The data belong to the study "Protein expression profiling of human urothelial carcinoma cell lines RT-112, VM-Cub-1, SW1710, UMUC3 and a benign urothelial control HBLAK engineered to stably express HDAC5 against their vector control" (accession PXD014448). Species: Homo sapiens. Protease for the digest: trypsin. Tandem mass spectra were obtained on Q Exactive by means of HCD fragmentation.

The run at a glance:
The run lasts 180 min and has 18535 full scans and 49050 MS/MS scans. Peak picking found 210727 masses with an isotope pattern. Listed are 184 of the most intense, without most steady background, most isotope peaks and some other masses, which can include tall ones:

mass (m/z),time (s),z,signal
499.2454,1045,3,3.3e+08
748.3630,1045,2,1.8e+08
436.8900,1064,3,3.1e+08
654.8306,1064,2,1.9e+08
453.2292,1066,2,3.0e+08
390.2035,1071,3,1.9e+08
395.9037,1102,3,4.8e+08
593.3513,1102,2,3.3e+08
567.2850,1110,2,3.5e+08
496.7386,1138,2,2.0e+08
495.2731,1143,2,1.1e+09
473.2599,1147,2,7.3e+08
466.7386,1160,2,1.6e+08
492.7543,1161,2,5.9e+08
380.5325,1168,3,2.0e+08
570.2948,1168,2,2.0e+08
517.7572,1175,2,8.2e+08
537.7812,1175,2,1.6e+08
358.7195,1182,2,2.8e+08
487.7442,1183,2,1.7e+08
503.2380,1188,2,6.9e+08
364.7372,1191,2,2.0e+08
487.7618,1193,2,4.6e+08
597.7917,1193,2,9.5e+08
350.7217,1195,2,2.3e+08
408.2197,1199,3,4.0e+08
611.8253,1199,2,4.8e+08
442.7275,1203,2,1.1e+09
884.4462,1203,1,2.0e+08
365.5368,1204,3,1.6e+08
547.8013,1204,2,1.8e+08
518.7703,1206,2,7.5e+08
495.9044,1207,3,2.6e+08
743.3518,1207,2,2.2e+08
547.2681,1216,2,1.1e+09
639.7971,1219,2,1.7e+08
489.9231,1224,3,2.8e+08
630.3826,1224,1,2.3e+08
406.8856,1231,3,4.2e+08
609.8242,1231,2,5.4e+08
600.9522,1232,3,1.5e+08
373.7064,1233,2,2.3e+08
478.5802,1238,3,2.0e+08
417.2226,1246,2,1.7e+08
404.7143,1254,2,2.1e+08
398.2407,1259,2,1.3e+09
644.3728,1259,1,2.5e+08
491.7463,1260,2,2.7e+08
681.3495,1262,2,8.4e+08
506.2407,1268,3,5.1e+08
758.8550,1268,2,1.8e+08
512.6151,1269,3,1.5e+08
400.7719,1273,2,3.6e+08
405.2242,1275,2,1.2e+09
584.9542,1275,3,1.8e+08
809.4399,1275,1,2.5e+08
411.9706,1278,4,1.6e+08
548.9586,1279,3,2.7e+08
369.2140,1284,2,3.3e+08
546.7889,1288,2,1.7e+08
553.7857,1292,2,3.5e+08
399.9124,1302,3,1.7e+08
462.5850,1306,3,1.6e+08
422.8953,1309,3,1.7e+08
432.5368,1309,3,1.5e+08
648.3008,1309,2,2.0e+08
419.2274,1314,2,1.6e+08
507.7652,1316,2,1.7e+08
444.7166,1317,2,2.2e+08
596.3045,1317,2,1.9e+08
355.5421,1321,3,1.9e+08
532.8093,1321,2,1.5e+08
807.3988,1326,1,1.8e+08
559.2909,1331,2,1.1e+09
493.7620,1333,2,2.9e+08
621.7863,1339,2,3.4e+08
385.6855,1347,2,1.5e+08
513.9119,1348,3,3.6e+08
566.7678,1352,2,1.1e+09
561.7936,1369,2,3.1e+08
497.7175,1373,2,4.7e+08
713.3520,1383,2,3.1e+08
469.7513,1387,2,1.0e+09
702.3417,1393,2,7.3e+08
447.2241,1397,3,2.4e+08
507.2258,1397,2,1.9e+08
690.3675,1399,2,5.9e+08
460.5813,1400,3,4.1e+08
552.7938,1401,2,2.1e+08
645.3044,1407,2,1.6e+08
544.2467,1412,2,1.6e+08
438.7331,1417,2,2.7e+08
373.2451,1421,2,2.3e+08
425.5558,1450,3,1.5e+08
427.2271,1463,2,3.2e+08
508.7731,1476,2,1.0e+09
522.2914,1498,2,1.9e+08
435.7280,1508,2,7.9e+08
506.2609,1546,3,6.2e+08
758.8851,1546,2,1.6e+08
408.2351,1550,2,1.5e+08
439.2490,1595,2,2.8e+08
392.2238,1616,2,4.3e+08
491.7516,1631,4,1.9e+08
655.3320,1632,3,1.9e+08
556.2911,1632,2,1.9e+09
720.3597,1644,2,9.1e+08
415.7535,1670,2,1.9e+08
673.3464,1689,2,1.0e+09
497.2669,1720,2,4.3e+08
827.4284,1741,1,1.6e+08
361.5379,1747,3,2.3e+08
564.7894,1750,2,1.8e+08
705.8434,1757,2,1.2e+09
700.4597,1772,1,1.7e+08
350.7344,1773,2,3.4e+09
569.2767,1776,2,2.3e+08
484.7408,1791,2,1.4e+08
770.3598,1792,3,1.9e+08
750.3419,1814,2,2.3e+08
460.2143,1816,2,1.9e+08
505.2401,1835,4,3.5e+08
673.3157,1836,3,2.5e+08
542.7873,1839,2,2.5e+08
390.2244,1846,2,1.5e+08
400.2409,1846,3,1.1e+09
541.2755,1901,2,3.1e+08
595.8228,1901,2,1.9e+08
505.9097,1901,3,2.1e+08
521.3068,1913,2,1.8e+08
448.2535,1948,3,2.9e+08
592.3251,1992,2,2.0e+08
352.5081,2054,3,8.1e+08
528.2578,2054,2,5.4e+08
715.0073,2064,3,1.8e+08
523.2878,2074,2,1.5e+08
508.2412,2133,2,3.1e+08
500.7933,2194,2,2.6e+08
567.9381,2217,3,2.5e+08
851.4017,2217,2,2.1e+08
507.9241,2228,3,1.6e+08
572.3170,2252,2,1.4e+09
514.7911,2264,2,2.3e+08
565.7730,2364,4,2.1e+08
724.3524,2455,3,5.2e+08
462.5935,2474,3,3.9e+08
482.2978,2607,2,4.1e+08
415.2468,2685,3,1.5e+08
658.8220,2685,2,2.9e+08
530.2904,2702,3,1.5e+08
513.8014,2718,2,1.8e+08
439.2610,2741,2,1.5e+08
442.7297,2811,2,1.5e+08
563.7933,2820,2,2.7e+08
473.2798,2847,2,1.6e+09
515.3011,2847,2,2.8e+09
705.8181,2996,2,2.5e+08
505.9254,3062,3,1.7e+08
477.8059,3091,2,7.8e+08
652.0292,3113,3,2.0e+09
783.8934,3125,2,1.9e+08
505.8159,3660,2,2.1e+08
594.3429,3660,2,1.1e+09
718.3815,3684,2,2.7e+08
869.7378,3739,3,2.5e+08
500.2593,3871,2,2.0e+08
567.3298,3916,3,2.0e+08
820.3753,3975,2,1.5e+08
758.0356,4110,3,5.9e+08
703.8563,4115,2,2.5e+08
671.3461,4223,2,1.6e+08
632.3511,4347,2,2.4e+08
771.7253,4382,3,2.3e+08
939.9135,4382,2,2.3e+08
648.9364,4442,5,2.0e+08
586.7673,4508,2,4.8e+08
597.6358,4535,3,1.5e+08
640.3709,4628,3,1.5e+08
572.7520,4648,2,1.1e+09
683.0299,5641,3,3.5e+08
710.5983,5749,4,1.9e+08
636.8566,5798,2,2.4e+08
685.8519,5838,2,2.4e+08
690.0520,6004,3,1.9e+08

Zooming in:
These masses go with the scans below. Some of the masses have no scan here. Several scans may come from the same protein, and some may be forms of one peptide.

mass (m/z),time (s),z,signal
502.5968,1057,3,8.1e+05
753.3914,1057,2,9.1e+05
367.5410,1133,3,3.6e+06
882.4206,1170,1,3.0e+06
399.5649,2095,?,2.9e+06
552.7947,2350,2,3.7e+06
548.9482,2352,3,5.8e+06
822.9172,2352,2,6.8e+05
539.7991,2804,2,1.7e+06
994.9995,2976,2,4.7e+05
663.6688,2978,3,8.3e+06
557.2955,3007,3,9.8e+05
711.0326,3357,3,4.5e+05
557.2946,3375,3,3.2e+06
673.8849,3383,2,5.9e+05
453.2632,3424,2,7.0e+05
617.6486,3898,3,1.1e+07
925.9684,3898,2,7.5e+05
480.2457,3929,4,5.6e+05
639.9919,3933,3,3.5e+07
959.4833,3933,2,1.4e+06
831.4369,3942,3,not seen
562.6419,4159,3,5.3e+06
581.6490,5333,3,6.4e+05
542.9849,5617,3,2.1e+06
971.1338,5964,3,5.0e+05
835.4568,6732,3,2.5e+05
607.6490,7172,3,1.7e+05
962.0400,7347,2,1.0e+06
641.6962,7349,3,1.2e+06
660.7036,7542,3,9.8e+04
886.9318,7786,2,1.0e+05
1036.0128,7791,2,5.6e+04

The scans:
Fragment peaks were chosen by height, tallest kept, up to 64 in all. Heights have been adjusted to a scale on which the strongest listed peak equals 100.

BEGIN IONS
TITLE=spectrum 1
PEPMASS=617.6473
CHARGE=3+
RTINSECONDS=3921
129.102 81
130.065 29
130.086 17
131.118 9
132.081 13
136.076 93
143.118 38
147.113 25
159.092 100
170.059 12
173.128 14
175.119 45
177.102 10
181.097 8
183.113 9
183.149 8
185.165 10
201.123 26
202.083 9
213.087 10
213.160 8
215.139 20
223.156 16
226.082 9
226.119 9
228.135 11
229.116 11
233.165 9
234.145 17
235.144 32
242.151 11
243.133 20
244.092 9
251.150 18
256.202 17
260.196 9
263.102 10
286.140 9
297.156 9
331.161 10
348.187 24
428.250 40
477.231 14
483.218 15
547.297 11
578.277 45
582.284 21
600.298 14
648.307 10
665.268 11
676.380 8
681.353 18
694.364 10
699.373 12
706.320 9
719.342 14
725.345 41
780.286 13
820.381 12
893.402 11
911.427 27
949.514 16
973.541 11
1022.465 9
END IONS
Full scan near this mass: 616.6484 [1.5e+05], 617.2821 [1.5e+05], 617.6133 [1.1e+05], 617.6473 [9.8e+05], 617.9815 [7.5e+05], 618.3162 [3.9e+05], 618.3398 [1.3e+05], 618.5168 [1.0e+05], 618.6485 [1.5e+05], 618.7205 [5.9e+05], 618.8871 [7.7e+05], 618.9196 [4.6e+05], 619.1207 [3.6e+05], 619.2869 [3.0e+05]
First choice: ENKEVVLQWFTENSK
Confidence in the match: firm
Source protein: Aminopeptidase N (ANPEP, P15144)
Interpreted peaks:
* 147.113 = y1+
* 234.145 = y2+
* 348.187 = y3+
* 477.231 = y4+
* 578.277 = y5+
* 725.345 = y6+
* 911.427 = y7+
* 244.092 = b2+
* 600.298 = b5+
* 699.373 = b6+
* 129.102 = y1-H2O+
* 130.086 = y1-NH3+
* 331.161 = y3-NH3+
* 1022.465 = y8-NH3+
* 226.082 = b2-H2O+
* 483.218 = b4-H2O+
* 582.284 = b5-H2O+
* 681.353 = b6-H2O+
* 159.092 = immonium W

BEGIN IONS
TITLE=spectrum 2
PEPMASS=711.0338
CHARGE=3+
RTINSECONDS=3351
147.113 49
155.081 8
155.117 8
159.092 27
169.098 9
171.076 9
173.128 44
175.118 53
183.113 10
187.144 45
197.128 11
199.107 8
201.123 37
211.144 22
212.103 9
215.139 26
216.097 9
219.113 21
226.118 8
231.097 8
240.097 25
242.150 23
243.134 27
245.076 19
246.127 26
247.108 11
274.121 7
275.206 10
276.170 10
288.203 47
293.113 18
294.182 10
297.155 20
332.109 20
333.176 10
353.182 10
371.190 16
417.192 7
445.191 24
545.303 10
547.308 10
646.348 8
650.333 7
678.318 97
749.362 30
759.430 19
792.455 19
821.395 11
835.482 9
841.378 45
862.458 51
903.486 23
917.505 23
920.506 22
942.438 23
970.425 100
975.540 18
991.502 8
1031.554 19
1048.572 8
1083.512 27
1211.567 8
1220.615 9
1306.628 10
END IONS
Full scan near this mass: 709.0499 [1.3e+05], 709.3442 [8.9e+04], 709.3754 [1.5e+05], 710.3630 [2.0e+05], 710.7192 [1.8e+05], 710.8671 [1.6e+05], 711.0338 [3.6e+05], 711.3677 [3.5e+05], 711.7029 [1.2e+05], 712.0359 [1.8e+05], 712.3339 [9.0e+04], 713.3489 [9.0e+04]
First choice: [Carbamidomethyl]-RFSTEYELQQLEQFKK
Confidence in the match: tentative
Source protein: Aminopeptidase N (ANPEP, P15144), if the peptide is right
Interpreted peaks:
* 147.113 = y1+
* 275.206 = y2+
* 792.455 = y6+
* 920.506 = y7+
* 1048.572 = y8+
* 678.318 = b5+
* 841.378 = b6+
* 970.425 = b7+
* 1083.512 = b8+
* 1211.567 = b9+
* 903.486 = y7-NH3+
* 1031.554 = y8-NH3+
* 353.182 = internal ELQ-H2O
* 371.190 = internal ELQ

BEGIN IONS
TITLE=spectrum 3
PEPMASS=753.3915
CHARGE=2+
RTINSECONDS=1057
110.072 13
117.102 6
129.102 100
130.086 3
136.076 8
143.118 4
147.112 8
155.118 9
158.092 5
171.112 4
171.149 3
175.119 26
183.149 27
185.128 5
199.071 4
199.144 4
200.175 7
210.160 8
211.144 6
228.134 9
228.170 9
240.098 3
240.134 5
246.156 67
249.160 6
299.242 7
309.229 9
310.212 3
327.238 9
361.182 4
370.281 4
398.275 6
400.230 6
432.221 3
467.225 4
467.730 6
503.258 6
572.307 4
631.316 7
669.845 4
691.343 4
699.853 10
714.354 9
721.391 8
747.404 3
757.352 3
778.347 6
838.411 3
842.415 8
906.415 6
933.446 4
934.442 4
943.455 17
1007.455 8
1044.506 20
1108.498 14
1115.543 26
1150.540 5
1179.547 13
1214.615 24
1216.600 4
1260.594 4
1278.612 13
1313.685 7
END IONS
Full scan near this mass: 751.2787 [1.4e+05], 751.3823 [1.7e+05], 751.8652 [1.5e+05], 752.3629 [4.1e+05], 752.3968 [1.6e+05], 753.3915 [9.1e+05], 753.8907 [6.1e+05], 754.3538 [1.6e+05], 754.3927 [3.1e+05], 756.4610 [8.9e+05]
First choice: KVVATTQM[Oxidation]QAADAR
Confidence in the match: firm
Source protein: Aminopeptidase N (ANPEP, P15144)
Interpreted peaks:
* 175.119 = y1+
* 246.156 = y2+
* 361.182 = y3+
* 432.221 = y4+
* 503.258 = y5+
* 631.316 = y6+
* 778.347 = y7+
* 906.415 = y8+
* 1007.455 = y9+
* 1108.498 = y10+
* 1179.547 = y11+
* 1278.612 = y12+
* 228.170 = b2+
* 327.238 = b3+
* 398.275 = b4+
* 158.092 = y1-NH3+
* 714.354 = y7-CH4SO+
* 842.415 = y8-CH4SO+
* 943.455 = y9-CH4SO+
* 1044.506 = y10-CH4SO+
* 1115.543 = y11-CH4SO+
* 1214.615 = y12-CH4SO+
* 1260.594 = y12-H2O+
* 1313.685 = y13-CH4SO+
* 210.160 = b2-H2O+
* 211.144 = b2-NH3+
* 309.229 = b3-H2O+
* 310.212 = b3-NH3+
* 200.175 = a2+
* 299.242 = a3+
* 370.281 = a4+
* 721.391 = prec-CH4SO++

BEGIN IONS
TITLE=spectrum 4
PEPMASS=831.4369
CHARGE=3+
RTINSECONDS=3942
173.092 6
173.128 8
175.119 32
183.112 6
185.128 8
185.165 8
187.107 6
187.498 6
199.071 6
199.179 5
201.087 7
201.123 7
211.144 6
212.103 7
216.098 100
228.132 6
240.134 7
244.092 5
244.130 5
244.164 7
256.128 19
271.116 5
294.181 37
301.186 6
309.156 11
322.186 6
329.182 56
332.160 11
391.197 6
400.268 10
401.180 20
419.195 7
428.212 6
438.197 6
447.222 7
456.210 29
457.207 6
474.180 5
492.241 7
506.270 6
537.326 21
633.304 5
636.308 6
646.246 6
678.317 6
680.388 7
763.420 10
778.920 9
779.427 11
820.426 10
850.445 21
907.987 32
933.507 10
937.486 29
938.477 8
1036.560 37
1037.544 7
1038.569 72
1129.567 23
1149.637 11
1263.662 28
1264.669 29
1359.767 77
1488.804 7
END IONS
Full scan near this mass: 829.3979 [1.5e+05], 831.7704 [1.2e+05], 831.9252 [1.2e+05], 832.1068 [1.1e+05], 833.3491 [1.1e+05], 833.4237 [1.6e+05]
First choice: TNLYWPGTAEPLLVSSPEHPKR
Confidence in the match: firm
Source protein: N-sulphoglucosamine sulphohydrolase (SGSH, P51688)
Interpreted peaks:
* 175.119 = y1+
* 400.268 = y3+
* 537.326 = y4+
* 763.420 = y6+
* 850.445 = y7+
* 937.486 = y8+
* 1036.560 = y9+
* 1149.637 = y10+
* 1359.767 = y12+
* 680.388 = y12++
* 1488.804 = y13+
* 907.987 = y17++
* 216.098 = b2+
* 329.182 = b3+
* 492.241 = b4+
* 678.317 = b5+
* 199.071 = b2-NH3+
* 301.186 = a3+
* 173.092 = internal TA
* 187.107 = internal VS
* 201.087 = internal AE
* 211.144 = internal PL
* 228.132 = internal NL
* 256.128 = internal PGT
* 391.197 = internal NLY
* 456.210 = internal PGTAE

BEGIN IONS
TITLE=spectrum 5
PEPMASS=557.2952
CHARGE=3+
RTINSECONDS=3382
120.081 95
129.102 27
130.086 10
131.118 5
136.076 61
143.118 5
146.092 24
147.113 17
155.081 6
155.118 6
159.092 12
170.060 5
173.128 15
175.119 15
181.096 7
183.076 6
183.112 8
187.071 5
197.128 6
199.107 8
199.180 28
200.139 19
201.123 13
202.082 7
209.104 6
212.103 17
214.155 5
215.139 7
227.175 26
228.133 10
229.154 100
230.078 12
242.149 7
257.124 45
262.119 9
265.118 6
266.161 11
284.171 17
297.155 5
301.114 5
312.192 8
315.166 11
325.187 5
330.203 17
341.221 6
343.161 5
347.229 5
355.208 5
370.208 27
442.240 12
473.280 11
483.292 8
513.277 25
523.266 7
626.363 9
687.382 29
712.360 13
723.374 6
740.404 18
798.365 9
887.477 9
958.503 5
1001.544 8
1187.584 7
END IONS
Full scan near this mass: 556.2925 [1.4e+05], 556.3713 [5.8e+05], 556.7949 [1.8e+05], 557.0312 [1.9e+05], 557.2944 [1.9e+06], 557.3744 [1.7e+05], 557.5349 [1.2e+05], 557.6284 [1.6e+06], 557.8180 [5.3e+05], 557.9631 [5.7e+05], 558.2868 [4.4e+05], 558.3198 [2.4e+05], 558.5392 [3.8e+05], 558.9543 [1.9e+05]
First choice: [Carbamidomethyl]-AQIINDAFNLASAHK
Confidence in the match: fair
Source protein: Aminopeptidase N (ANPEP, P15144), if the peptide is right
Interpreted peaks:
* 147.113 = y1+
* 284.171 = y2+
* 355.208 = y3+
* 442.240 = y4+
* 513.277 = y5+
* 626.363 = y6+
* 740.404 = y7+
* 887.477 = y8+
* 958.503 = y9+
* 1187.584 = y11+
* 257.124 = b2+
* 370.208 = b3+
* 483.292 = b4+
* 712.360 = b6+
* 129.102 = y1-H2O+
* 130.086 = y1-NH3+
* 266.161 = y2-H2O+
* 723.374 = y7-NH3+
* 301.114 = internal NDA
* 341.221 = internal IIN
* 343.161 = internal IND
* 120.081 = immonium F

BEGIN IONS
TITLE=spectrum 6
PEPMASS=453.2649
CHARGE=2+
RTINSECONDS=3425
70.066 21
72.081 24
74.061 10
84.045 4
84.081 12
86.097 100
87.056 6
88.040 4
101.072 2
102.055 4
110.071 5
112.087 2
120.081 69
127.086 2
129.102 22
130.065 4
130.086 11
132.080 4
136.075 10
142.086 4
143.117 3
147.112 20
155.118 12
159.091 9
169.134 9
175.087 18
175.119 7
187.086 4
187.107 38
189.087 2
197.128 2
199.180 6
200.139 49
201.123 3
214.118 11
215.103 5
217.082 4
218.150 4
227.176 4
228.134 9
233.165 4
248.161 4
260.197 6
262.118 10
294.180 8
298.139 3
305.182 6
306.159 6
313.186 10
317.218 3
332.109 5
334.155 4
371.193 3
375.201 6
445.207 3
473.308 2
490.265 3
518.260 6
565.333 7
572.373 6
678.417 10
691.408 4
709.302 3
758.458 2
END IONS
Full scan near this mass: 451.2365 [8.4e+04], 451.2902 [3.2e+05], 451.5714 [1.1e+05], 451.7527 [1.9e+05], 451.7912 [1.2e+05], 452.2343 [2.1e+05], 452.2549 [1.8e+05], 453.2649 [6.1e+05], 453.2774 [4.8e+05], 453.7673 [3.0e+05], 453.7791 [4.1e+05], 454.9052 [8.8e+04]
First choice: FWVNVIK
Confidence in the match: firm
Source protein: Plexin-A1 (PLXNA1, Q9UIW2) (or a close relative)
Interpreted peaks:
* 147.112 = y1+
* 260.197 = y2+
* 473.308 = y4+
* 572.373 = y5+
* 758.458 = y6+
* 334.155 = b2+
* 129.102 = y1-H2O+
* 130.086 = y1-NH3+
* 306.159 = a2+
* 313.186 = internal VNV
* 72.081 = immonium V
* 84.081 = immonium K-NH3
* 86.097 = immonium L/I
* 87.056 = immonium N
* 120.081 = immonium F
* 159.091 = immonium W

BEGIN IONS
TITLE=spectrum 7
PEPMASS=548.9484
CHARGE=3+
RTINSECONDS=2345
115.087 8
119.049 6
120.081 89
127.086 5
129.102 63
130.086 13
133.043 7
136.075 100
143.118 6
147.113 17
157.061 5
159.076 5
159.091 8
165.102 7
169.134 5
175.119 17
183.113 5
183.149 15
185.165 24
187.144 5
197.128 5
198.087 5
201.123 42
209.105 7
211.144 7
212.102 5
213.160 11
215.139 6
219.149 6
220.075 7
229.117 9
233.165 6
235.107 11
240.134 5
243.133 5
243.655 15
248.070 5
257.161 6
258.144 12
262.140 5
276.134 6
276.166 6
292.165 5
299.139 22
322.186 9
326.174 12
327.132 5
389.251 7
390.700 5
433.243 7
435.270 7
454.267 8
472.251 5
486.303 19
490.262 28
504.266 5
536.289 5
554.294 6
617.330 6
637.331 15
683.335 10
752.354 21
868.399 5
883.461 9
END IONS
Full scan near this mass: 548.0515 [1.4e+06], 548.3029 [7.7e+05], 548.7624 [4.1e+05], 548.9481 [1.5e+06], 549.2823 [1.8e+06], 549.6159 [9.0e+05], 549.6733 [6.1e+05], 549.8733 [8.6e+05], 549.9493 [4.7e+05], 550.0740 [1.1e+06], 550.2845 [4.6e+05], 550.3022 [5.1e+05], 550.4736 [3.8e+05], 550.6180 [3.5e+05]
First choice: YYKVEPLDFGGTQK
Confidence in the match: firm
Source protein: Beta-hexosaminidase subunit beta (HEXB, P07686)
Interpreted peaks:
* 147.113 = y1+
* 433.243 = y4+
* 490.262 = y5+
* 637.331 = y6+
* 752.354 = y7+
* 327.132 = b2+
* 554.294 = b4+
* 683.335 = b5+
* 390.700 = b6++
* 129.102 = y1-H2O+
* 130.086 = y1-NH3+
* 257.161 = y2-H2O+
* 258.144 = y2-NH3+
* 472.251 = y5-H2O+
* 536.289 = b4-H2O+
* 299.139 = a2+
* 159.076 = internal GT
* 183.149 = internal PL-CO
* 201.123 = internal VE-CO
* 211.144 = internal PL
* 229.117 = internal VE
* 292.165 = internal YK
* 454.267 = internal KVEP
* 120.081 = immonium F
* 136.075 = immonium Y

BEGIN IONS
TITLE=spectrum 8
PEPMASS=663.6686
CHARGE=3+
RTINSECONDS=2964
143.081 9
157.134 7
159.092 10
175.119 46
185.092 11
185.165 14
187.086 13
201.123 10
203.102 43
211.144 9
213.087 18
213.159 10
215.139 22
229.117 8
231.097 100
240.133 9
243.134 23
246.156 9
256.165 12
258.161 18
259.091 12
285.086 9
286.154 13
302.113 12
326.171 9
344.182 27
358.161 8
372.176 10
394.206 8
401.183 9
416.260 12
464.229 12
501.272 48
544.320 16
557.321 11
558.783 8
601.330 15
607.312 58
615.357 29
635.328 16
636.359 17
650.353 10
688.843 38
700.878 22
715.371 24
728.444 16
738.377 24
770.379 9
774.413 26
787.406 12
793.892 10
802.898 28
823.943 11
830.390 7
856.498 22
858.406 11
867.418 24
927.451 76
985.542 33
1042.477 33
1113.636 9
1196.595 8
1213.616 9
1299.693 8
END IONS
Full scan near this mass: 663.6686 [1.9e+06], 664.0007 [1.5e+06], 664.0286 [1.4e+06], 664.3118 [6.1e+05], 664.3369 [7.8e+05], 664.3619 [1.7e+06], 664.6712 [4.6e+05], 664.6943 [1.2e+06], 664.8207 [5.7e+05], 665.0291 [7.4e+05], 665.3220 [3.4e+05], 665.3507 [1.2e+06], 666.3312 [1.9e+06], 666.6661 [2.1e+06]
First choice: AALEEVYPDLTPEETRR
Confidence in the match: firm
Source protein: 5'-3' exoribonuclease 2 (XRN2, Q9H0D6)
Interpreted peaks:
* 175.119 = y1+
* 787.406 = y6+
* 394.206 = y6++
* 501.272 = y8++
* 558.783 = y9++
* 1213.616 = y10+
* 607.312 = y10++
* 688.843 = y11++
* 738.377 = y12++
* 802.898 = y13++
* 867.418 = y14++
* 143.081 = b2+
* 256.165 = b3+
* 770.379 = y6-NH3+
* 1196.595 = y10-NH3+
* 793.892 = y13-H2O++
* 326.171 = internal PDL
* 358.161 = internal EEV
* 372.176 = internal LEE
Probable co-eluting peptide: VWDPDNPLTDR, 2+, precursor 664.32. Ions: b2+ 286.154, b3+ 401.183, y5+ 601.330, y6+ 715.371, y8+ 927.451, y9+ 1042.477

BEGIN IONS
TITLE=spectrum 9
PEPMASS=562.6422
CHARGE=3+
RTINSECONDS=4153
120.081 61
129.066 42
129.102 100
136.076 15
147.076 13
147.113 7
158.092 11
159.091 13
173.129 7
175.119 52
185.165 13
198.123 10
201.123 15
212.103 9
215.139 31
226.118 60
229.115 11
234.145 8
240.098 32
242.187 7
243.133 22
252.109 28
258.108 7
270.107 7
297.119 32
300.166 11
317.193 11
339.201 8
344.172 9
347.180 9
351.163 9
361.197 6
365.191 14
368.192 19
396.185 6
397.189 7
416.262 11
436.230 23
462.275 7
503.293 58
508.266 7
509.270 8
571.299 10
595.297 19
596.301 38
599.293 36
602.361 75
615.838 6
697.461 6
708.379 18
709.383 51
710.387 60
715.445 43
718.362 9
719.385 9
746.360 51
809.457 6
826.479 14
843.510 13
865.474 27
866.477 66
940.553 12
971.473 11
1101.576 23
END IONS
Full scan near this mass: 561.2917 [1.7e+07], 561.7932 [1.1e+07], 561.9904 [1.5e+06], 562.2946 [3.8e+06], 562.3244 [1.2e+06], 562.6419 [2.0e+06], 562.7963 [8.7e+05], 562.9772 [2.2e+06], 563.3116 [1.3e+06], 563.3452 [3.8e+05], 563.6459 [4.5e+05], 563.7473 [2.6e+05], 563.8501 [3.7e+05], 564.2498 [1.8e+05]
First choice: HNIAYFPQIVSVAAR
Confidence in the match: firm
Source protein: Isochorismatase domain-containing protein 2 (ISOC2, Q96AB3)
Interpreted peaks:
* 175.119 = y1+
* 317.193 = y3+
* 416.262 = y4+
* 503.293 = y5+
* 602.361 = y6+
* 715.445 = y7+
* 843.510 = y8+
* 940.553 = y9+
* 252.109 = b2+
* 365.191 = b3+
* 436.230 = b4+
* 599.293 = b5+
* 746.360 = b6+
* 971.473 = b8+
* 158.092 = y1-NH3+
* 300.166 = y3-NH3+
* 826.479 = y8-NH3+
* 347.180 = b3-H2O+
* 571.299 = a5+
* 718.362 = a6+
* 198.123 = internal PQ-CO
* 226.118 = internal PQ
* 339.201 = internal PQI
* 120.081 = immonium F
* 136.076 = immonium Y

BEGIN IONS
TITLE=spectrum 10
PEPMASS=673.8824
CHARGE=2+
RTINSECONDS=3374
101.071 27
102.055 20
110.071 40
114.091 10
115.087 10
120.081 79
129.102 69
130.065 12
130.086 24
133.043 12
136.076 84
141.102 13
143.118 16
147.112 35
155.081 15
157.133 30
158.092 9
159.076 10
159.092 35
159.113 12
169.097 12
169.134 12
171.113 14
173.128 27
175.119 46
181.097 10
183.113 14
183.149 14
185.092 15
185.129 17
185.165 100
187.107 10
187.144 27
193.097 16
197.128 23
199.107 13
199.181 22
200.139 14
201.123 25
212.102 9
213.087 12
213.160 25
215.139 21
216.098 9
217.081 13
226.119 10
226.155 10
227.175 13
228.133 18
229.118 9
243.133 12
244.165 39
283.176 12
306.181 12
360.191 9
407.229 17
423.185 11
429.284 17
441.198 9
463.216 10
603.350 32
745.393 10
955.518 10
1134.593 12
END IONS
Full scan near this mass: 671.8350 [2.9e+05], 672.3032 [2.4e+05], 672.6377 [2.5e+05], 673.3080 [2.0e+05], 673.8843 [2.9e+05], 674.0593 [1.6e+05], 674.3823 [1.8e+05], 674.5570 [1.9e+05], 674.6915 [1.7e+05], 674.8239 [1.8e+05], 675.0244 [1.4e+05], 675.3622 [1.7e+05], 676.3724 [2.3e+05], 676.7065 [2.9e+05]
First choice: VIDTTTLPVYPK
Confidence in the match: good
Source protein: Oxysterol-binding protein-related protein 10 (OSBPL10, Q9BXB5)
Interpreted peaks:
* 147.112 = y1+
* 244.165 = y2+
* 407.229 = y3+
* 603.350 = y5+
* 1134.593 = y10+
* 213.160 = b2+
* 129.102 = y1-H2O+
* 130.086 = y1-NH3+
* 226.155 = y2-H2O+
* 185.165 = a2+
* 360.191 = internal PVY
* 136.076 = immonium Y

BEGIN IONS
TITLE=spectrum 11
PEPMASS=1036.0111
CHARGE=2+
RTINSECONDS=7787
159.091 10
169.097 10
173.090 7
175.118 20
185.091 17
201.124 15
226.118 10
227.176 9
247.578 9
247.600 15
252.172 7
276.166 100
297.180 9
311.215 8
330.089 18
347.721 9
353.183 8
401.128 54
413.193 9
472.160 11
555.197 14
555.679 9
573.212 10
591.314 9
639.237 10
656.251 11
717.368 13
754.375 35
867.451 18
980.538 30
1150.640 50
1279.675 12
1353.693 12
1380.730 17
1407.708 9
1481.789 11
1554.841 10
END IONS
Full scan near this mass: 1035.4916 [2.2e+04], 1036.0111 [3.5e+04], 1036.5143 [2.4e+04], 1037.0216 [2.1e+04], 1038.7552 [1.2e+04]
First choice: C[Carbamidomethyl]WAATTTEGLLIYSLDTR
Confidence in the match: firm
Source protein: Periodic tryptophan protein 2 homolog (PWP2, Q15269)
Interpreted peaks:
* 175.118 = y1+
* 276.166 = y2+
* 591.314 = y5+
* 754.375 = y6+
* 867.451 = y7+
* 980.538 = y8+
* 1150.640 = y10+
* 1279.675 = y11+
* 1380.730 = y12+
* 1481.789 = y13+
* 173.090 = internal AT
* 201.124 = internal SL
* 227.176 = internal LL
* 159.091 = immonium W

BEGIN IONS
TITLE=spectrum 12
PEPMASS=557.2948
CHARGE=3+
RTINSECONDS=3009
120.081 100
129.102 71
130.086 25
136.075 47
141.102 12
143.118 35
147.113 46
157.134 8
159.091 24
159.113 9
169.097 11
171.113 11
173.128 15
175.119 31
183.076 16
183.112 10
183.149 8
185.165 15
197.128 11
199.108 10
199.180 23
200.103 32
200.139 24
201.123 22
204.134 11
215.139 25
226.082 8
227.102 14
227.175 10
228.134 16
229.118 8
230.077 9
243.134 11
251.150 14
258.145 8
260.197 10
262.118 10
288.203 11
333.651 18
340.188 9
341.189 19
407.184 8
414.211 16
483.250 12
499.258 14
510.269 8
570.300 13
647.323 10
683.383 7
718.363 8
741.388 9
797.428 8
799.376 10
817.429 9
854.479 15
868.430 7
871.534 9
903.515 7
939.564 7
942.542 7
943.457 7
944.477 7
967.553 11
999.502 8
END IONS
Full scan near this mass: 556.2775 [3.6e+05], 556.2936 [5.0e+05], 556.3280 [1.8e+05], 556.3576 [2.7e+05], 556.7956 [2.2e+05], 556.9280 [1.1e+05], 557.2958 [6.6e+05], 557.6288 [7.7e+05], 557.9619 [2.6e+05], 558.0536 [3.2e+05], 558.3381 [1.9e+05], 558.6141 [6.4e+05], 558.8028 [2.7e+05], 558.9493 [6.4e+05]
First choice: AQIINDAFNLASAH[Carbamidomethyl]K
Confidence in the match: fair
Source protein: Aminopeptidase N (ANPEP, P15144), if the peptide is right
Interpreted peaks:
* 147.113 = y1+
* 341.189 = y2+
* 499.258 = y4+
* 570.300 = y5+
* 683.383 = y6+
* 797.428 = y7+
* 944.477 = y8+
* 200.103 = b2+
* 129.102 = y1-H2O+
* 130.086 = y1-NH3+
* 183.076 = b2-NH3+
* 120.081 = immonium F

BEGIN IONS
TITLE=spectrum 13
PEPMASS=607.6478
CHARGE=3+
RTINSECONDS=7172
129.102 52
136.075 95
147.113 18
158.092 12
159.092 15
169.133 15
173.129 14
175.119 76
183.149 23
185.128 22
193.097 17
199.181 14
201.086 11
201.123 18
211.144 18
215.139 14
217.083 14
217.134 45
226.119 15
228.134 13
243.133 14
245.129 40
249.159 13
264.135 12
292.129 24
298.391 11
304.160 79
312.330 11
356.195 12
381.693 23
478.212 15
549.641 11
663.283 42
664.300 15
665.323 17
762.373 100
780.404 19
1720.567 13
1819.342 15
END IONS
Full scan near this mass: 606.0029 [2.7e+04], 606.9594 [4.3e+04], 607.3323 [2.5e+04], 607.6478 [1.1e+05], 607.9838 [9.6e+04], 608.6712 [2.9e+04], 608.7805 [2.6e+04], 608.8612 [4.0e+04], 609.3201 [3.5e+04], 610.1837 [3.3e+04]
First choice: [Carbamidomethyl]-YAWQGVALLPFVDER
Confidence in the match: fair
Source protein: 5'-3' exoribonuclease 2 (XRN2, Q9H0D6), if the peptide is right
Interpreted peaks:
* 175.119 = y1+
* 304.160 = y2+
* 665.323 = y5+
* 762.373 = y6+
* 381.693 = y6++
* 292.129 = b2+
* 478.212 = b3+
* 663.283 = b5+
* 158.092 = y1-NH3+
* 193.097 = a1+
* 264.135 = a2+
* 183.149 = internal LP-CO
* 185.128 = internal AL
* 211.144 = internal LP
* 217.134 = internal PF-CO
* 228.134 = internal GVA
* 245.129 = internal PF
* 356.195 = internal QGVA
* 136.075 = immonium Y
* 159.092 = immonium W

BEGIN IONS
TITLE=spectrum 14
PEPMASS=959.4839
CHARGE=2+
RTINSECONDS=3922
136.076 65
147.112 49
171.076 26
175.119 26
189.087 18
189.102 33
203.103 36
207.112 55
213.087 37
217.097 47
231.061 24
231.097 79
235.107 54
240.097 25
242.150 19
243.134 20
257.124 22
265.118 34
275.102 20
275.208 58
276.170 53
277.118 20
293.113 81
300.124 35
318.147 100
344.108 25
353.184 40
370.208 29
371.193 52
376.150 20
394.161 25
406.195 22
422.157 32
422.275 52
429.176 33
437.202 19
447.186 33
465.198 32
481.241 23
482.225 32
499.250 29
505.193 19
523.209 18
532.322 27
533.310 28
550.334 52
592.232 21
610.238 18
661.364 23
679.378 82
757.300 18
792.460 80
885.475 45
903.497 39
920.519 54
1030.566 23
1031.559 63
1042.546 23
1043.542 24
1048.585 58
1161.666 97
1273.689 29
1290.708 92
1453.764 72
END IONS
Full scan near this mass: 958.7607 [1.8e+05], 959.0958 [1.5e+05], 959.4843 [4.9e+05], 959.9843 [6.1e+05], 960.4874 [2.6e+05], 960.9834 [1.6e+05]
First choice: FSTEYELQQLEQFKK
Confidence in the match: firm
Source protein: Aminopeptidase N (ANPEP, P15144)
Interpreted peaks:
* 147.112 = y1+
* 275.208 = y2+
* 422.275 = y3+
* 550.334 = y4+
* 679.378 = y5+
* 792.460 = y6+
* 920.519 = y7+
* 1048.585 = y8+
* 1161.666 = y9+
* 1290.708 = y10+
* 1453.764 = y11+
* 235.107 = b2+
* 465.198 = b4+
* 757.300 = b6+
* 532.322 = y4-H2O+
* 533.310 = y4-NH3+
* 661.364 = y5-H2O+
* 903.497 = y7-NH3+
* 1030.566 = y8-H2O+
* 1031.559 = y8-NH3+
* 1273.689 = y10-NH3+
* 217.097 = b2-H2O+
* 318.147 = b3-H2O+
* 447.186 = b4-H2O+
* 207.112 = a2+
* 437.202 = a4+
* 171.076 = internal ST-H2O
* 189.087 = internal ST
* 203.103 = internal TE-CO
* 213.087 = internal TE-H2O
* 231.097 = internal TE
* 242.150 = internal LQ
* 243.134 = internal EL
* 257.124 = internal QQ
* 265.118 = internal EY-CO
* 275.102 = internal EY-H2O
* 276.170 = internal FK
* 293.113 = internal EY
* 353.184 = internal ELQ-H2O
* 370.208 = internal LQQ
* 371.193 = internal ELQ
* 376.150 = internal TEY-H2O
* 394.161 = internal TEY
* 406.195 = internal YEL
* 422.157 = internal EYE
* 499.250 = internal ELQQ
* 136.076 = immonium Y

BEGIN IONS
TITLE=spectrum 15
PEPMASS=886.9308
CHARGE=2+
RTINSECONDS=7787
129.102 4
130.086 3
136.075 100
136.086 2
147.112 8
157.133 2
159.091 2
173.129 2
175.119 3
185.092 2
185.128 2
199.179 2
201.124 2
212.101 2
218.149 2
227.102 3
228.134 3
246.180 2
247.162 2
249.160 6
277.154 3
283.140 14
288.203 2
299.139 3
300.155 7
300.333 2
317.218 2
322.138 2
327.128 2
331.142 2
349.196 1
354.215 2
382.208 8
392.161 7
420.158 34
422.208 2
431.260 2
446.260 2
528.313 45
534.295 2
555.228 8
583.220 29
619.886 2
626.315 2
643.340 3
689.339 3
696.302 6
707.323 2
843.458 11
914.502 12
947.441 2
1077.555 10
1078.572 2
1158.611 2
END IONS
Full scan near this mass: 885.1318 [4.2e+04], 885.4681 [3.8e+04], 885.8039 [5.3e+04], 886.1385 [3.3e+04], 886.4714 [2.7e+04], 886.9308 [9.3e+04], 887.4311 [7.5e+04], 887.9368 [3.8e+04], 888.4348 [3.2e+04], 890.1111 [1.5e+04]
First choice: C[Pyro-carbamidomethyl]LYYLYASLDPNAVK
Confidence in the match: fair
Source protein: Sister chromatid cohesion protein PDS5 homolog A (PDS5A, Q29RF7), if the peptide is right
Interpreted peaks:
* 147.112 = y1+
* 246.180 = y2+
* 317.218 = y3+
* 431.260 = y4+
* 528.313 = y5+
* 643.340 = y6+
* 843.458 = y8+
* 1077.555 = y10+
* 420.158 = b3+
* 583.220 = b4+
* 696.302 = b5+
* 129.102 = y1-H2O+
* 130.086 = y1-NH3+
* 626.315 = y6-NH3+
* 392.161 = a3+
* 555.228 = a4+
* 173.129 = internal SL-CO
* 201.124 = internal SL
* 212.101 = internal PN
* 249.160 = internal LY-CO
* 277.154 = internal LY
* 283.140 = internal PNA
* 322.138 = internal YAS
* 327.128 = internal DPN
* 382.208 = internal PNAV
* 136.075 = immonium Y

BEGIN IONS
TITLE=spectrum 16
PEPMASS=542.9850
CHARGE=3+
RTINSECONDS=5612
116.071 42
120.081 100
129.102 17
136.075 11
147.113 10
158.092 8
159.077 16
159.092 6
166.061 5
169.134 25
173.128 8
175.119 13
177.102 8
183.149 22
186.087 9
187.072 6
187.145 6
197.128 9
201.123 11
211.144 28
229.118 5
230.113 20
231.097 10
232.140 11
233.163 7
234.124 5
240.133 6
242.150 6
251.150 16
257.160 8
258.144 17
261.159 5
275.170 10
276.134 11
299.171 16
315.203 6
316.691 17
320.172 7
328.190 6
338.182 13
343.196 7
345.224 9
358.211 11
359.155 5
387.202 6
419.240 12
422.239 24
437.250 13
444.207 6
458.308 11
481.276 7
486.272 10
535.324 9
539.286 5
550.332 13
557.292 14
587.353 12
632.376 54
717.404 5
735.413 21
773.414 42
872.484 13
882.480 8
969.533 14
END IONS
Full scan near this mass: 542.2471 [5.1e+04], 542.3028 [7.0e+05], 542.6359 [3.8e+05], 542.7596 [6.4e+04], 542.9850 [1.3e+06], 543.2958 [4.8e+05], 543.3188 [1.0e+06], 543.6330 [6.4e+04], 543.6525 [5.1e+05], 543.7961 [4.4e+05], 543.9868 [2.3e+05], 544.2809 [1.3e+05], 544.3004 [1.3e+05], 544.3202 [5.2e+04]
First choice: IHSVLQGFIPLFQK
Confidence in the match: firm
Source protein: Transmembrane protein 40 (TMEM40, Q8WWA1)
Interpreted peaks:
* 147.113 = y1+
* 275.170 = y2+
* 422.239 = y3+
* 535.324 = y4+
* 632.376 = y5+
* 316.691 = y5++
* 251.150 = b2+
* 338.182 = b3+
* 437.250 = b4+
* 550.332 = b5+
* 735.413 = b7+
* 882.480 = b8+
* 129.102 = y1-H2O+
* 257.160 = y2-H2O+
* 258.144 = y2-NH3+
* 320.172 = b3-H2O+
* 419.240 = b4-H2O+
* 717.404 = b7-H2O+
* 299.171 = internal LQG
* 358.211 = internal FIP
* 486.272 = internal PLFQ
* 120.081 = immonium F
Probable co-eluting peptide: TGAIVDVPVGEELLGR, 3+, precursor 542.30. Ions: b2+ 159.077, y1+ 175.119, b3+ 230.113, y2+ 232.140, b4+ 343.196, y3+ 345.224, y4+ 458.308, b6+ 557.292, y5+ 587.353, y7+ 773.414, y8+ 872.484, y9+ 969.533

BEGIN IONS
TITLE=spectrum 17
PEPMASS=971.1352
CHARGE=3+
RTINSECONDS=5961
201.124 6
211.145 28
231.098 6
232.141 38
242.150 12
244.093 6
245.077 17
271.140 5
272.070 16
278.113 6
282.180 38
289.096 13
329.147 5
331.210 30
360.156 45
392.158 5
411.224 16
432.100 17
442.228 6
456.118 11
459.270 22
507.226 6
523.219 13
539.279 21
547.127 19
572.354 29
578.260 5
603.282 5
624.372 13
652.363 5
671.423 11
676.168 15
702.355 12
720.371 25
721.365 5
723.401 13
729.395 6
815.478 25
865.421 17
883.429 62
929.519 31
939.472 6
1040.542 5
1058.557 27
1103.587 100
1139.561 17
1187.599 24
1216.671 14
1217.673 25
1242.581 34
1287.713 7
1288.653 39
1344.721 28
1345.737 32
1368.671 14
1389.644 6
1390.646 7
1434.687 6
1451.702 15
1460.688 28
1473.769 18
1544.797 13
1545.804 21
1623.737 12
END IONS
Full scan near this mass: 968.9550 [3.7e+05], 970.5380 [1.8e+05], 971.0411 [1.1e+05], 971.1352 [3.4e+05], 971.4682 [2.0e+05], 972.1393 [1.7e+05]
First choice: HVGPETVYPFDFAYTEENGSVLQVGR
Confidence in the match: firm
Source protein: N-sulphoglucosamine sulphohydrolase (SGSH, P51688)
Interpreted peaks:
* 232.141 = y2+
* 331.210 = y3+
* 459.270 = y4+
* 572.354 = y5+
* 671.423 = y6+
* 815.478 = y8+
* 929.519 = y9+
* 1058.557 = y10+
* 1187.599 = y11+
* 1288.653 = y12+
* 1451.702 = y13+
* 720.371 = b7+
* 883.429 = b8+
* 442.228 = b8++
* 1242.581 = b11+
* 1389.644 = b12+
* 1460.688 = b13+
* 1623.737 = b14+
* 1040.542 = y10-H2O+
* 1434.687 = y13-NH3+
* 603.282 = b6-H2O+
* 702.355 = b7-H2O+
* 865.421 = b8-H2O+
* 201.124 = internal TV
* 231.098 = internal ET
* 242.150 = internal LQ
* 244.093 = internal EN
* 360.156 = internal PFD
* 507.226 = internal PFDF
* 523.219 = internal YPFD
* 578.260 = internal PFDFA
* 1390.646 = b12+ iso1
Probable co-eluting peptide: IAPLAEGALPYNLAELQR, 2+, precursor 970.04. Ions: b3+ 282.180, b7+ 652.363, b8+ 723.401, y9+ 1103.587, y10+ 1216.671, y11+ 1287.713, y13+ 1473.769

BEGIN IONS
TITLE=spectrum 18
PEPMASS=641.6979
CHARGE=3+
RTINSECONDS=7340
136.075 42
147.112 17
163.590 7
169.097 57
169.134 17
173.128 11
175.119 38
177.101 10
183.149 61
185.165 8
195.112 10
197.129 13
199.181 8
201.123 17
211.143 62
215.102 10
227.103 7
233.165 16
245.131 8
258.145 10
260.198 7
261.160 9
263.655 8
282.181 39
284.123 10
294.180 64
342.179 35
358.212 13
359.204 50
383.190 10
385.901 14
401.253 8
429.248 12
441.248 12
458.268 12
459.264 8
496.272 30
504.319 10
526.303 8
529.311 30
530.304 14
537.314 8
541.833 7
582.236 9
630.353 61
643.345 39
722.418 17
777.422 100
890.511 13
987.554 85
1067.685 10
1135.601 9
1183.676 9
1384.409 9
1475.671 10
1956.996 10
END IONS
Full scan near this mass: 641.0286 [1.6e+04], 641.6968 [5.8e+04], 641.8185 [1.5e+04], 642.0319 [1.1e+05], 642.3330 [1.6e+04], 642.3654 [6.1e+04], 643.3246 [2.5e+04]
First choice: VDPALFPPVPLFTAVPSR
Confidence in the match: firm
Source protein: Mannosyl-oligosaccharide glucosidase (MOGS, Q13724)
Interpreted peaks:
* 175.119 = y1+
* 359.204 = y3+
* 458.268 = y4+
* 529.311 = y5+
* 630.353 = y6+
* 777.422 = y7+
* 890.511 = y8+
* 987.554 = y9+
* 1183.676 = y11+
* 215.102 = b2+
* 383.190 = b4+
* 496.272 = b5+
* 643.345 = b6+
* 342.179 = y3-NH3+
* 441.248 = y4-NH3+
* 169.097 = internal PA
* 169.134 = internal PV-CO
* 183.149 = internal PL-CO
* 195.112 = internal PP
* 197.129 = internal PV
* 211.143 = internal PL
* 233.165 = internal LF-CO
* 261.160 = internal LF
* 282.181 = internal PAL
* 284.123 = internal DPA
* 294.180 = internal PPV
* 358.212 = internal LFP
* 429.248 = internal PALF
* 504.319 = internal PPVPL
* 526.303 = internal PALFP

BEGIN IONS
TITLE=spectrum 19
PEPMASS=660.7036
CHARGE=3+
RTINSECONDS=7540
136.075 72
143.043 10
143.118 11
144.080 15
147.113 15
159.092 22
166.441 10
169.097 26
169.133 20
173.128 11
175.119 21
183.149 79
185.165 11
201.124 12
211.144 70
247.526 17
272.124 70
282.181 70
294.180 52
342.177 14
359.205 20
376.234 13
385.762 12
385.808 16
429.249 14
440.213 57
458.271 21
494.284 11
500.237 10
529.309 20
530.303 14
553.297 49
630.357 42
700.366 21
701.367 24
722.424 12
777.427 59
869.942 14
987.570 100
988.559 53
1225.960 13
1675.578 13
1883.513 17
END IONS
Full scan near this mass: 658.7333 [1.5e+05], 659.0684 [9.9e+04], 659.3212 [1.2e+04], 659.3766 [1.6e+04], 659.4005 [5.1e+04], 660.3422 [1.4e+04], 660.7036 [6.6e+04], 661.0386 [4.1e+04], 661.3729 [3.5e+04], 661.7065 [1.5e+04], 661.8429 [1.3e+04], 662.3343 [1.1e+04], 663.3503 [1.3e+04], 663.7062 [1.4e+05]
Relative to scan 18, the neutral mass is about 57.02 Da heavier. The peaks in common include scan 18's y1+, y3+, y4+, y5+, y6+, y7+ and y9+. Shifted by that mass: scan 18's b2+ to 272.124, b4+ to 440.213, b5+ to 553.297, b6+ to 700.366.
First choice: [Carbamidomethyl]-VDPALFPPVPLFTAVPSR
Confidence in the match: fair
Source protein: Mannosyl-oligosaccharide glucosidase (MOGS, Q13724), if the peptide is right
Interpreted peaks:
* 175.119 = y1+
* 359.205 = y3+
* 458.271 = y4+
* 529.309 = y5+
* 630.357 = y6+
* 777.427 = y7+
* 987.570 = y9+
* 494.284 = y9++
* 272.124 = b2+
* 440.213 = b4+
* 553.297 = b5+
* 700.366 = b6+
* 342.177 = y3-NH3+
* 169.097 = internal PA
* 183.149 = internal PL-CO
* 211.144 = internal PL
* 282.181 = internal PAL
* 294.180 = internal PPV
* 429.249 = internal PALF

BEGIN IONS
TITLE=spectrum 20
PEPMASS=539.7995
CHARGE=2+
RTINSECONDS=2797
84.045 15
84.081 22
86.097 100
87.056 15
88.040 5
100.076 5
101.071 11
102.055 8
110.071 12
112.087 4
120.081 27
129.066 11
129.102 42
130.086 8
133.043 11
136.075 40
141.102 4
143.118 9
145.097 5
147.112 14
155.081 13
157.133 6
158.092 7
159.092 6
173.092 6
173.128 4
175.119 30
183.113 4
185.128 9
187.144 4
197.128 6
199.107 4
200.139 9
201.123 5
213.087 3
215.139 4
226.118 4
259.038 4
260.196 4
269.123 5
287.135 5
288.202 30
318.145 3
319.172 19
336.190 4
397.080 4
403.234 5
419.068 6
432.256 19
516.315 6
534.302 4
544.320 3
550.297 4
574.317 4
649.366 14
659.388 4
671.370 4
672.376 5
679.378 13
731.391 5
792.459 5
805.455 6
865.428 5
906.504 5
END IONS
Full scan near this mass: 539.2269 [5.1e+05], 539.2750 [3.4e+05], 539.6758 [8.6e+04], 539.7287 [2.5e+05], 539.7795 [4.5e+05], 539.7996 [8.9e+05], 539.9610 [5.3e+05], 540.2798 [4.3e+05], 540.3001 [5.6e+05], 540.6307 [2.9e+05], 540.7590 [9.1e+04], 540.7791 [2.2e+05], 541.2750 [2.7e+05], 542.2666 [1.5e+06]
First choice: ATNLYLDLR
Confidence in the match: firm
Source protein: EGF domain-specific O-linked N-acetylglucosamine transferase (EOGT, Q5NDL2)
Interpreted peaks:
* 175.119 = y1+
* 288.202 = y2+
* 403.234 = y3+
* 516.315 = y4+
* 679.378 = y5+
* 792.459 = y6+
* 906.504 = y7+
* 173.092 = b2+
* 287.135 = b3+
* 158.092 = y1-NH3+
* 155.081 = b2-H2O+
* 269.123 = b3-H2O+
* 145.097 = a2+
* 86.097 = immonium L/I
* 87.056 = immonium N
* 88.040 = immonium D
* 112.087 = immonium R-NH3
* 136.075 = immonium Y

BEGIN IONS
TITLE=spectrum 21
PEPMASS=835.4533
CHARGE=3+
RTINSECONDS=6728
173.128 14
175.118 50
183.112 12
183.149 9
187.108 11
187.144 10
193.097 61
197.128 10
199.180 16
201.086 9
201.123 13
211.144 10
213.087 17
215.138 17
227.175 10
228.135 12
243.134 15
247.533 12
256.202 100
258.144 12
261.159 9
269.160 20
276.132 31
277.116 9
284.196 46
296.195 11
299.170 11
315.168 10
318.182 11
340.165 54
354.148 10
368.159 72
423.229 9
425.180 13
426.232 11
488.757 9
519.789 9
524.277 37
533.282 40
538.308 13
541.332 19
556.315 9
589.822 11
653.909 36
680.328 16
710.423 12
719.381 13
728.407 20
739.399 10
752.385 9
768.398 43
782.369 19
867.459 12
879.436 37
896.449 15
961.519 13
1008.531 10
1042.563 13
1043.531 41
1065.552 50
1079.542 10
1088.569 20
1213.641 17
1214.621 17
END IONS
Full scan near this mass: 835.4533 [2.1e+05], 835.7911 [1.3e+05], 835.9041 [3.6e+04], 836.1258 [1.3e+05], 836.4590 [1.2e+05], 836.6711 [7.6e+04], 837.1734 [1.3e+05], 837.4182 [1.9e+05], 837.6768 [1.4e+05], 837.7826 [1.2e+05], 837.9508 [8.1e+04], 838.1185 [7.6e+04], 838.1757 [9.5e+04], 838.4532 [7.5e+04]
First choice: [Carbamidomethyl]-LIKEPAPDSGLLGLFQGQNSLLH
Confidence in the match: fair
Source protein: Isochorismatase domain-containing protein 2 (ISOC2, Q96AB3), if the peptide is right
Interpreted peaks:
* 269.160 = y2+
* 768.398 = y7+
* 896.449 = y8+
* 1043.531 = y9+
* 284.196 = b2+
* 541.332 = b4+
* 1008.531 = b9+
* 1065.552 = b10+
* 533.282 = b10++
* 589.822 = b11++
* 961.519 = b18++
* 879.436 = y8-NH3+
* 524.277 = b10-H2O++
* 256.202 = a2+
* 258.144 = internal SGL
* 318.182 = internal GLF
* 426.232 = internal KEPA

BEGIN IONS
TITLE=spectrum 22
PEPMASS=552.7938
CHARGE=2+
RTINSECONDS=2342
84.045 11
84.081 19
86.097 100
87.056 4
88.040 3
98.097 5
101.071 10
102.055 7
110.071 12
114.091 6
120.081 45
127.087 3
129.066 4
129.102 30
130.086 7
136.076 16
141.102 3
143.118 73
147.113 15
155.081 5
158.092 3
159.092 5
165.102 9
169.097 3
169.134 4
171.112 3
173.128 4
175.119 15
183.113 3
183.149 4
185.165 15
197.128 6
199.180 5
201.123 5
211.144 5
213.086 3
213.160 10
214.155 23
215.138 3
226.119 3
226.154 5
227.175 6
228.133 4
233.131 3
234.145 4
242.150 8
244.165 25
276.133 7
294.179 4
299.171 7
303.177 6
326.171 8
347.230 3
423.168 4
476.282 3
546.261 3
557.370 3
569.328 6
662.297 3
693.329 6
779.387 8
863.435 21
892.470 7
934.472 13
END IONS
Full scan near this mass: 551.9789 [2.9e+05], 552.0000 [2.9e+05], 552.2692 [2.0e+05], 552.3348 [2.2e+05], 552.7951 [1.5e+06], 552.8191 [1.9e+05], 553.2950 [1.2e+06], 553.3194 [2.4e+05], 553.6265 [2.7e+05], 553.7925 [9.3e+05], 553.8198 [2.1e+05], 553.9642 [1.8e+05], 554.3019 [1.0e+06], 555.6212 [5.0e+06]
First choice: [Carbamidomethyl]-LAGLFNEQR
Confidence in the match: good
Source protein: Hypoxia up-regulated protein 1 (HYOU1, Q9Y4L1)
Interpreted peaks:
* 175.119 = y1+
* 303.177 = y2+
* 546.261 = y4+
* 693.329 = y5+
* 863.435 = y7+
* 934.472 = y8+
* 171.112 = b1+
* 242.150 = b2+
* 299.171 = b3+
* 158.092 = y1-NH3+
* 143.118 = a1+
* 214.155 = a2+
* 129.066 = internal AG
* 84.045 = immonium E-H2O
* 86.097 = immonium L/I
* 87.056 = immonium N
* 101.071 = immonium Q
* 102.055 = immonium E
* 120.081 = immonium F

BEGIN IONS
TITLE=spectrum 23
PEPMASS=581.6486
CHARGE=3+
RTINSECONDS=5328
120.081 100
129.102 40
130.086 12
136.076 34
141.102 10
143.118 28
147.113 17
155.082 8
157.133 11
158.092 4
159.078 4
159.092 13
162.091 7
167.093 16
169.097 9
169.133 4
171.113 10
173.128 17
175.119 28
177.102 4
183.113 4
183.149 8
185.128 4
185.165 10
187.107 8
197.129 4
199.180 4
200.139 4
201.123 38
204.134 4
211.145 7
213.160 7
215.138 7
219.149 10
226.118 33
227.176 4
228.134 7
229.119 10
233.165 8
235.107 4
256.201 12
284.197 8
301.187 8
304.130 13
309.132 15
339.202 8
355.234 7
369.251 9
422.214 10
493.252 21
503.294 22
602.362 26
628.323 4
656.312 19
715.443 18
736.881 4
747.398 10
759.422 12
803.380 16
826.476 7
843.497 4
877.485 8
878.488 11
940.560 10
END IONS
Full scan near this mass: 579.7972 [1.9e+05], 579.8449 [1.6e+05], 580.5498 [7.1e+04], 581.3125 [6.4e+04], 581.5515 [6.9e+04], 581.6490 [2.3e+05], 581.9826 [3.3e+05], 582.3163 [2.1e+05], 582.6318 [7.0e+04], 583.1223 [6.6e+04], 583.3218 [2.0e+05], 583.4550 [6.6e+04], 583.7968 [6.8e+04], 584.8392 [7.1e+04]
Relative to scan 9, this peptide measures about 57.02 Da heavier. Recurring here: that scan's y1+, y5+, y6+, y7+, y8+ and y9+. Shifted by that mass: that scan's b2+ to 309.132, b3+ to 422.214, b4+ to 493.252, b5+ to 656.312, b6+ to 803.380.
First choice: [Carbamidomethyl]-HNIAYFPQIVSVAAR
Confidence in the match: fair
Other candidates: H[Carbamidomethyl]NIAYFPQIVSVAAR (speculative)
Source protein: Isochorismatase domain-containing protein 2 (ISOC2, Q96AB3), if the peptide is right
Interpreted peaks (best match):
* 175.119 = y1+
* 503.294 = y5+
* 602.362 = y6+
* 715.443 = y7+
* 843.497 = y8+
* 940.560 = y9+
* 309.132 = b2+
* 422.214 = b3+
* 493.252 = b4+
* 656.312 = b5+
* 803.380 = b6+
* 158.092 = y1-NH3+
* 826.476 = y8-NH3+
* 167.093 = a1+
* 628.323 = a5+
* 143.118 = internal VA-CO
* 157.133 = internal IA-CO
* 169.097 = internal VS-H2O
* 171.113 = internal VA
* 185.128 = internal IA
* 185.165 = internal IV-CO
* 187.107 = internal VS
* 200.139 = internal NI-CO
* 213.160 = internal IV
* 226.118 = internal PQ
* 228.134 = internal NI
* 235.107 = internal AY
* 339.202 = internal PQI
* 120.081 = immonium F
* 136.076 = immonium Y

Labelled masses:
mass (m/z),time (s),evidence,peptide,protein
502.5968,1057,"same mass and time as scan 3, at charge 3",KVVATTQM[Oxidation]QAADAR,ANPEP
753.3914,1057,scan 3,KVVATTQM[Oxidation]QAADAR,ANPEP
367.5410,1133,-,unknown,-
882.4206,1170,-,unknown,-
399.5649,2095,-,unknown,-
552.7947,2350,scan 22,[Carbamidomethyl]-LAGLFNEQR,HYOU1
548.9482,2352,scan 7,YYKVEPLDFGGTQK,HEXB
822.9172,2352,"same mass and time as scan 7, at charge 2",YYKVEPLDFGGTQK,HEXB
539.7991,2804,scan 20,ATNLYLDLR,EOGT
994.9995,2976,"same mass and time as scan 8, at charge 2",AALEEVYPDLTPEETRR,XRN2
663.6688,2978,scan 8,AALEEVYPDLTPEETRR,XRN2
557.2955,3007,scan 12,AQIINDAFNLASAH[Carbamidomethyl]K (uncertain),"ANPEP, if the peptide is right"
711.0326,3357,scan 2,[Carbamidomethyl]-RFSTEYELQQLEQFKK (uncertain),"ANPEP, if the peptide is right"
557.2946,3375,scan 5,[Carbamidomethyl]-AQIINDAFNLASAHK (uncertain),"ANPEP, if the peptide is right"
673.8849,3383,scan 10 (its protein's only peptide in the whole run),VIDTTTLPVYPK,OSBPL10 (rests on one peptide)
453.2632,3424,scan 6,FWVNVIK,PLXNA1 (or a close relative)
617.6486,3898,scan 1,ENKEVVLQWFTENSK,ANPEP
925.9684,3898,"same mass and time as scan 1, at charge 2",ENKEVVLQWFTENSK,ANPEP
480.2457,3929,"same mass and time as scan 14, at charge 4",FSTEYELQQLEQFKK,ANPEP
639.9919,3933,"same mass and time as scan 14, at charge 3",FSTEYELQQLEQFKK,ANPEP
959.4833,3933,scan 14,FSTEYELQQLEQFKK,ANPEP
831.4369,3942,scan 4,TNLYWPGTAEPLLVSSPEHPKR,SGSH
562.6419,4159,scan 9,HNIAYFPQIVSVAAR,ISOC2
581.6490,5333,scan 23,[Carbamidomethyl]-HNIAYFPQIVSVAAR (uncertain),"ISOC2, if the peptide is right"
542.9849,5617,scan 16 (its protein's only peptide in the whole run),IHSVLQGFIPLFQK,TMEM40 (rests on one peptide)
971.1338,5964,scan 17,HVGPETVYPFDFAYTEENGSVLQVGR,SGSH
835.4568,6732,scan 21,[Carbamidomethyl]-LIKEPAPDSGLLGLFQGQNSLLH (uncertain),"ISOC2, if the peptide is right"
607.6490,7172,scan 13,[Carbamidomethyl]-YAWQGVALLPFVDER (uncertain),"XRN2, if the peptide is right"
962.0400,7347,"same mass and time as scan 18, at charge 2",VDPALFPPVPLFTAVPSR,MOGS
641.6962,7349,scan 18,VDPALFPPVPLFTAVPSR,MOGS
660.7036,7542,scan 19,[Carbamidomethyl]-VDPALFPPVPLFTAVPSR (uncertain),"MOGS, if the peptide is right"
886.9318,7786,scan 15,C[Pyro-carbamidomethyl]LYYLYASLDPNAVK (uncertain),"PDS5A, if the peptide is right"
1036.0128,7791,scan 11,C[Carbamidomethyl]WAATTTEGLLIYSLDTR,PWP2

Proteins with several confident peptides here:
- Scans 1, 3 and 14: 3 peptides of Aminopeptidase N (ANPEP, P15144). These scans cover residues 205-218, 909-923 and 953-967 of its 967 residues. Scans 2, 5 and 12 may belong here too.
- Scans 4 and 17: 2 peptides of N-sulphoglucosamine sulphohydrolase (SGSH, P51688). These scans cover residues 125-150 and 283-304 of its 502 residues.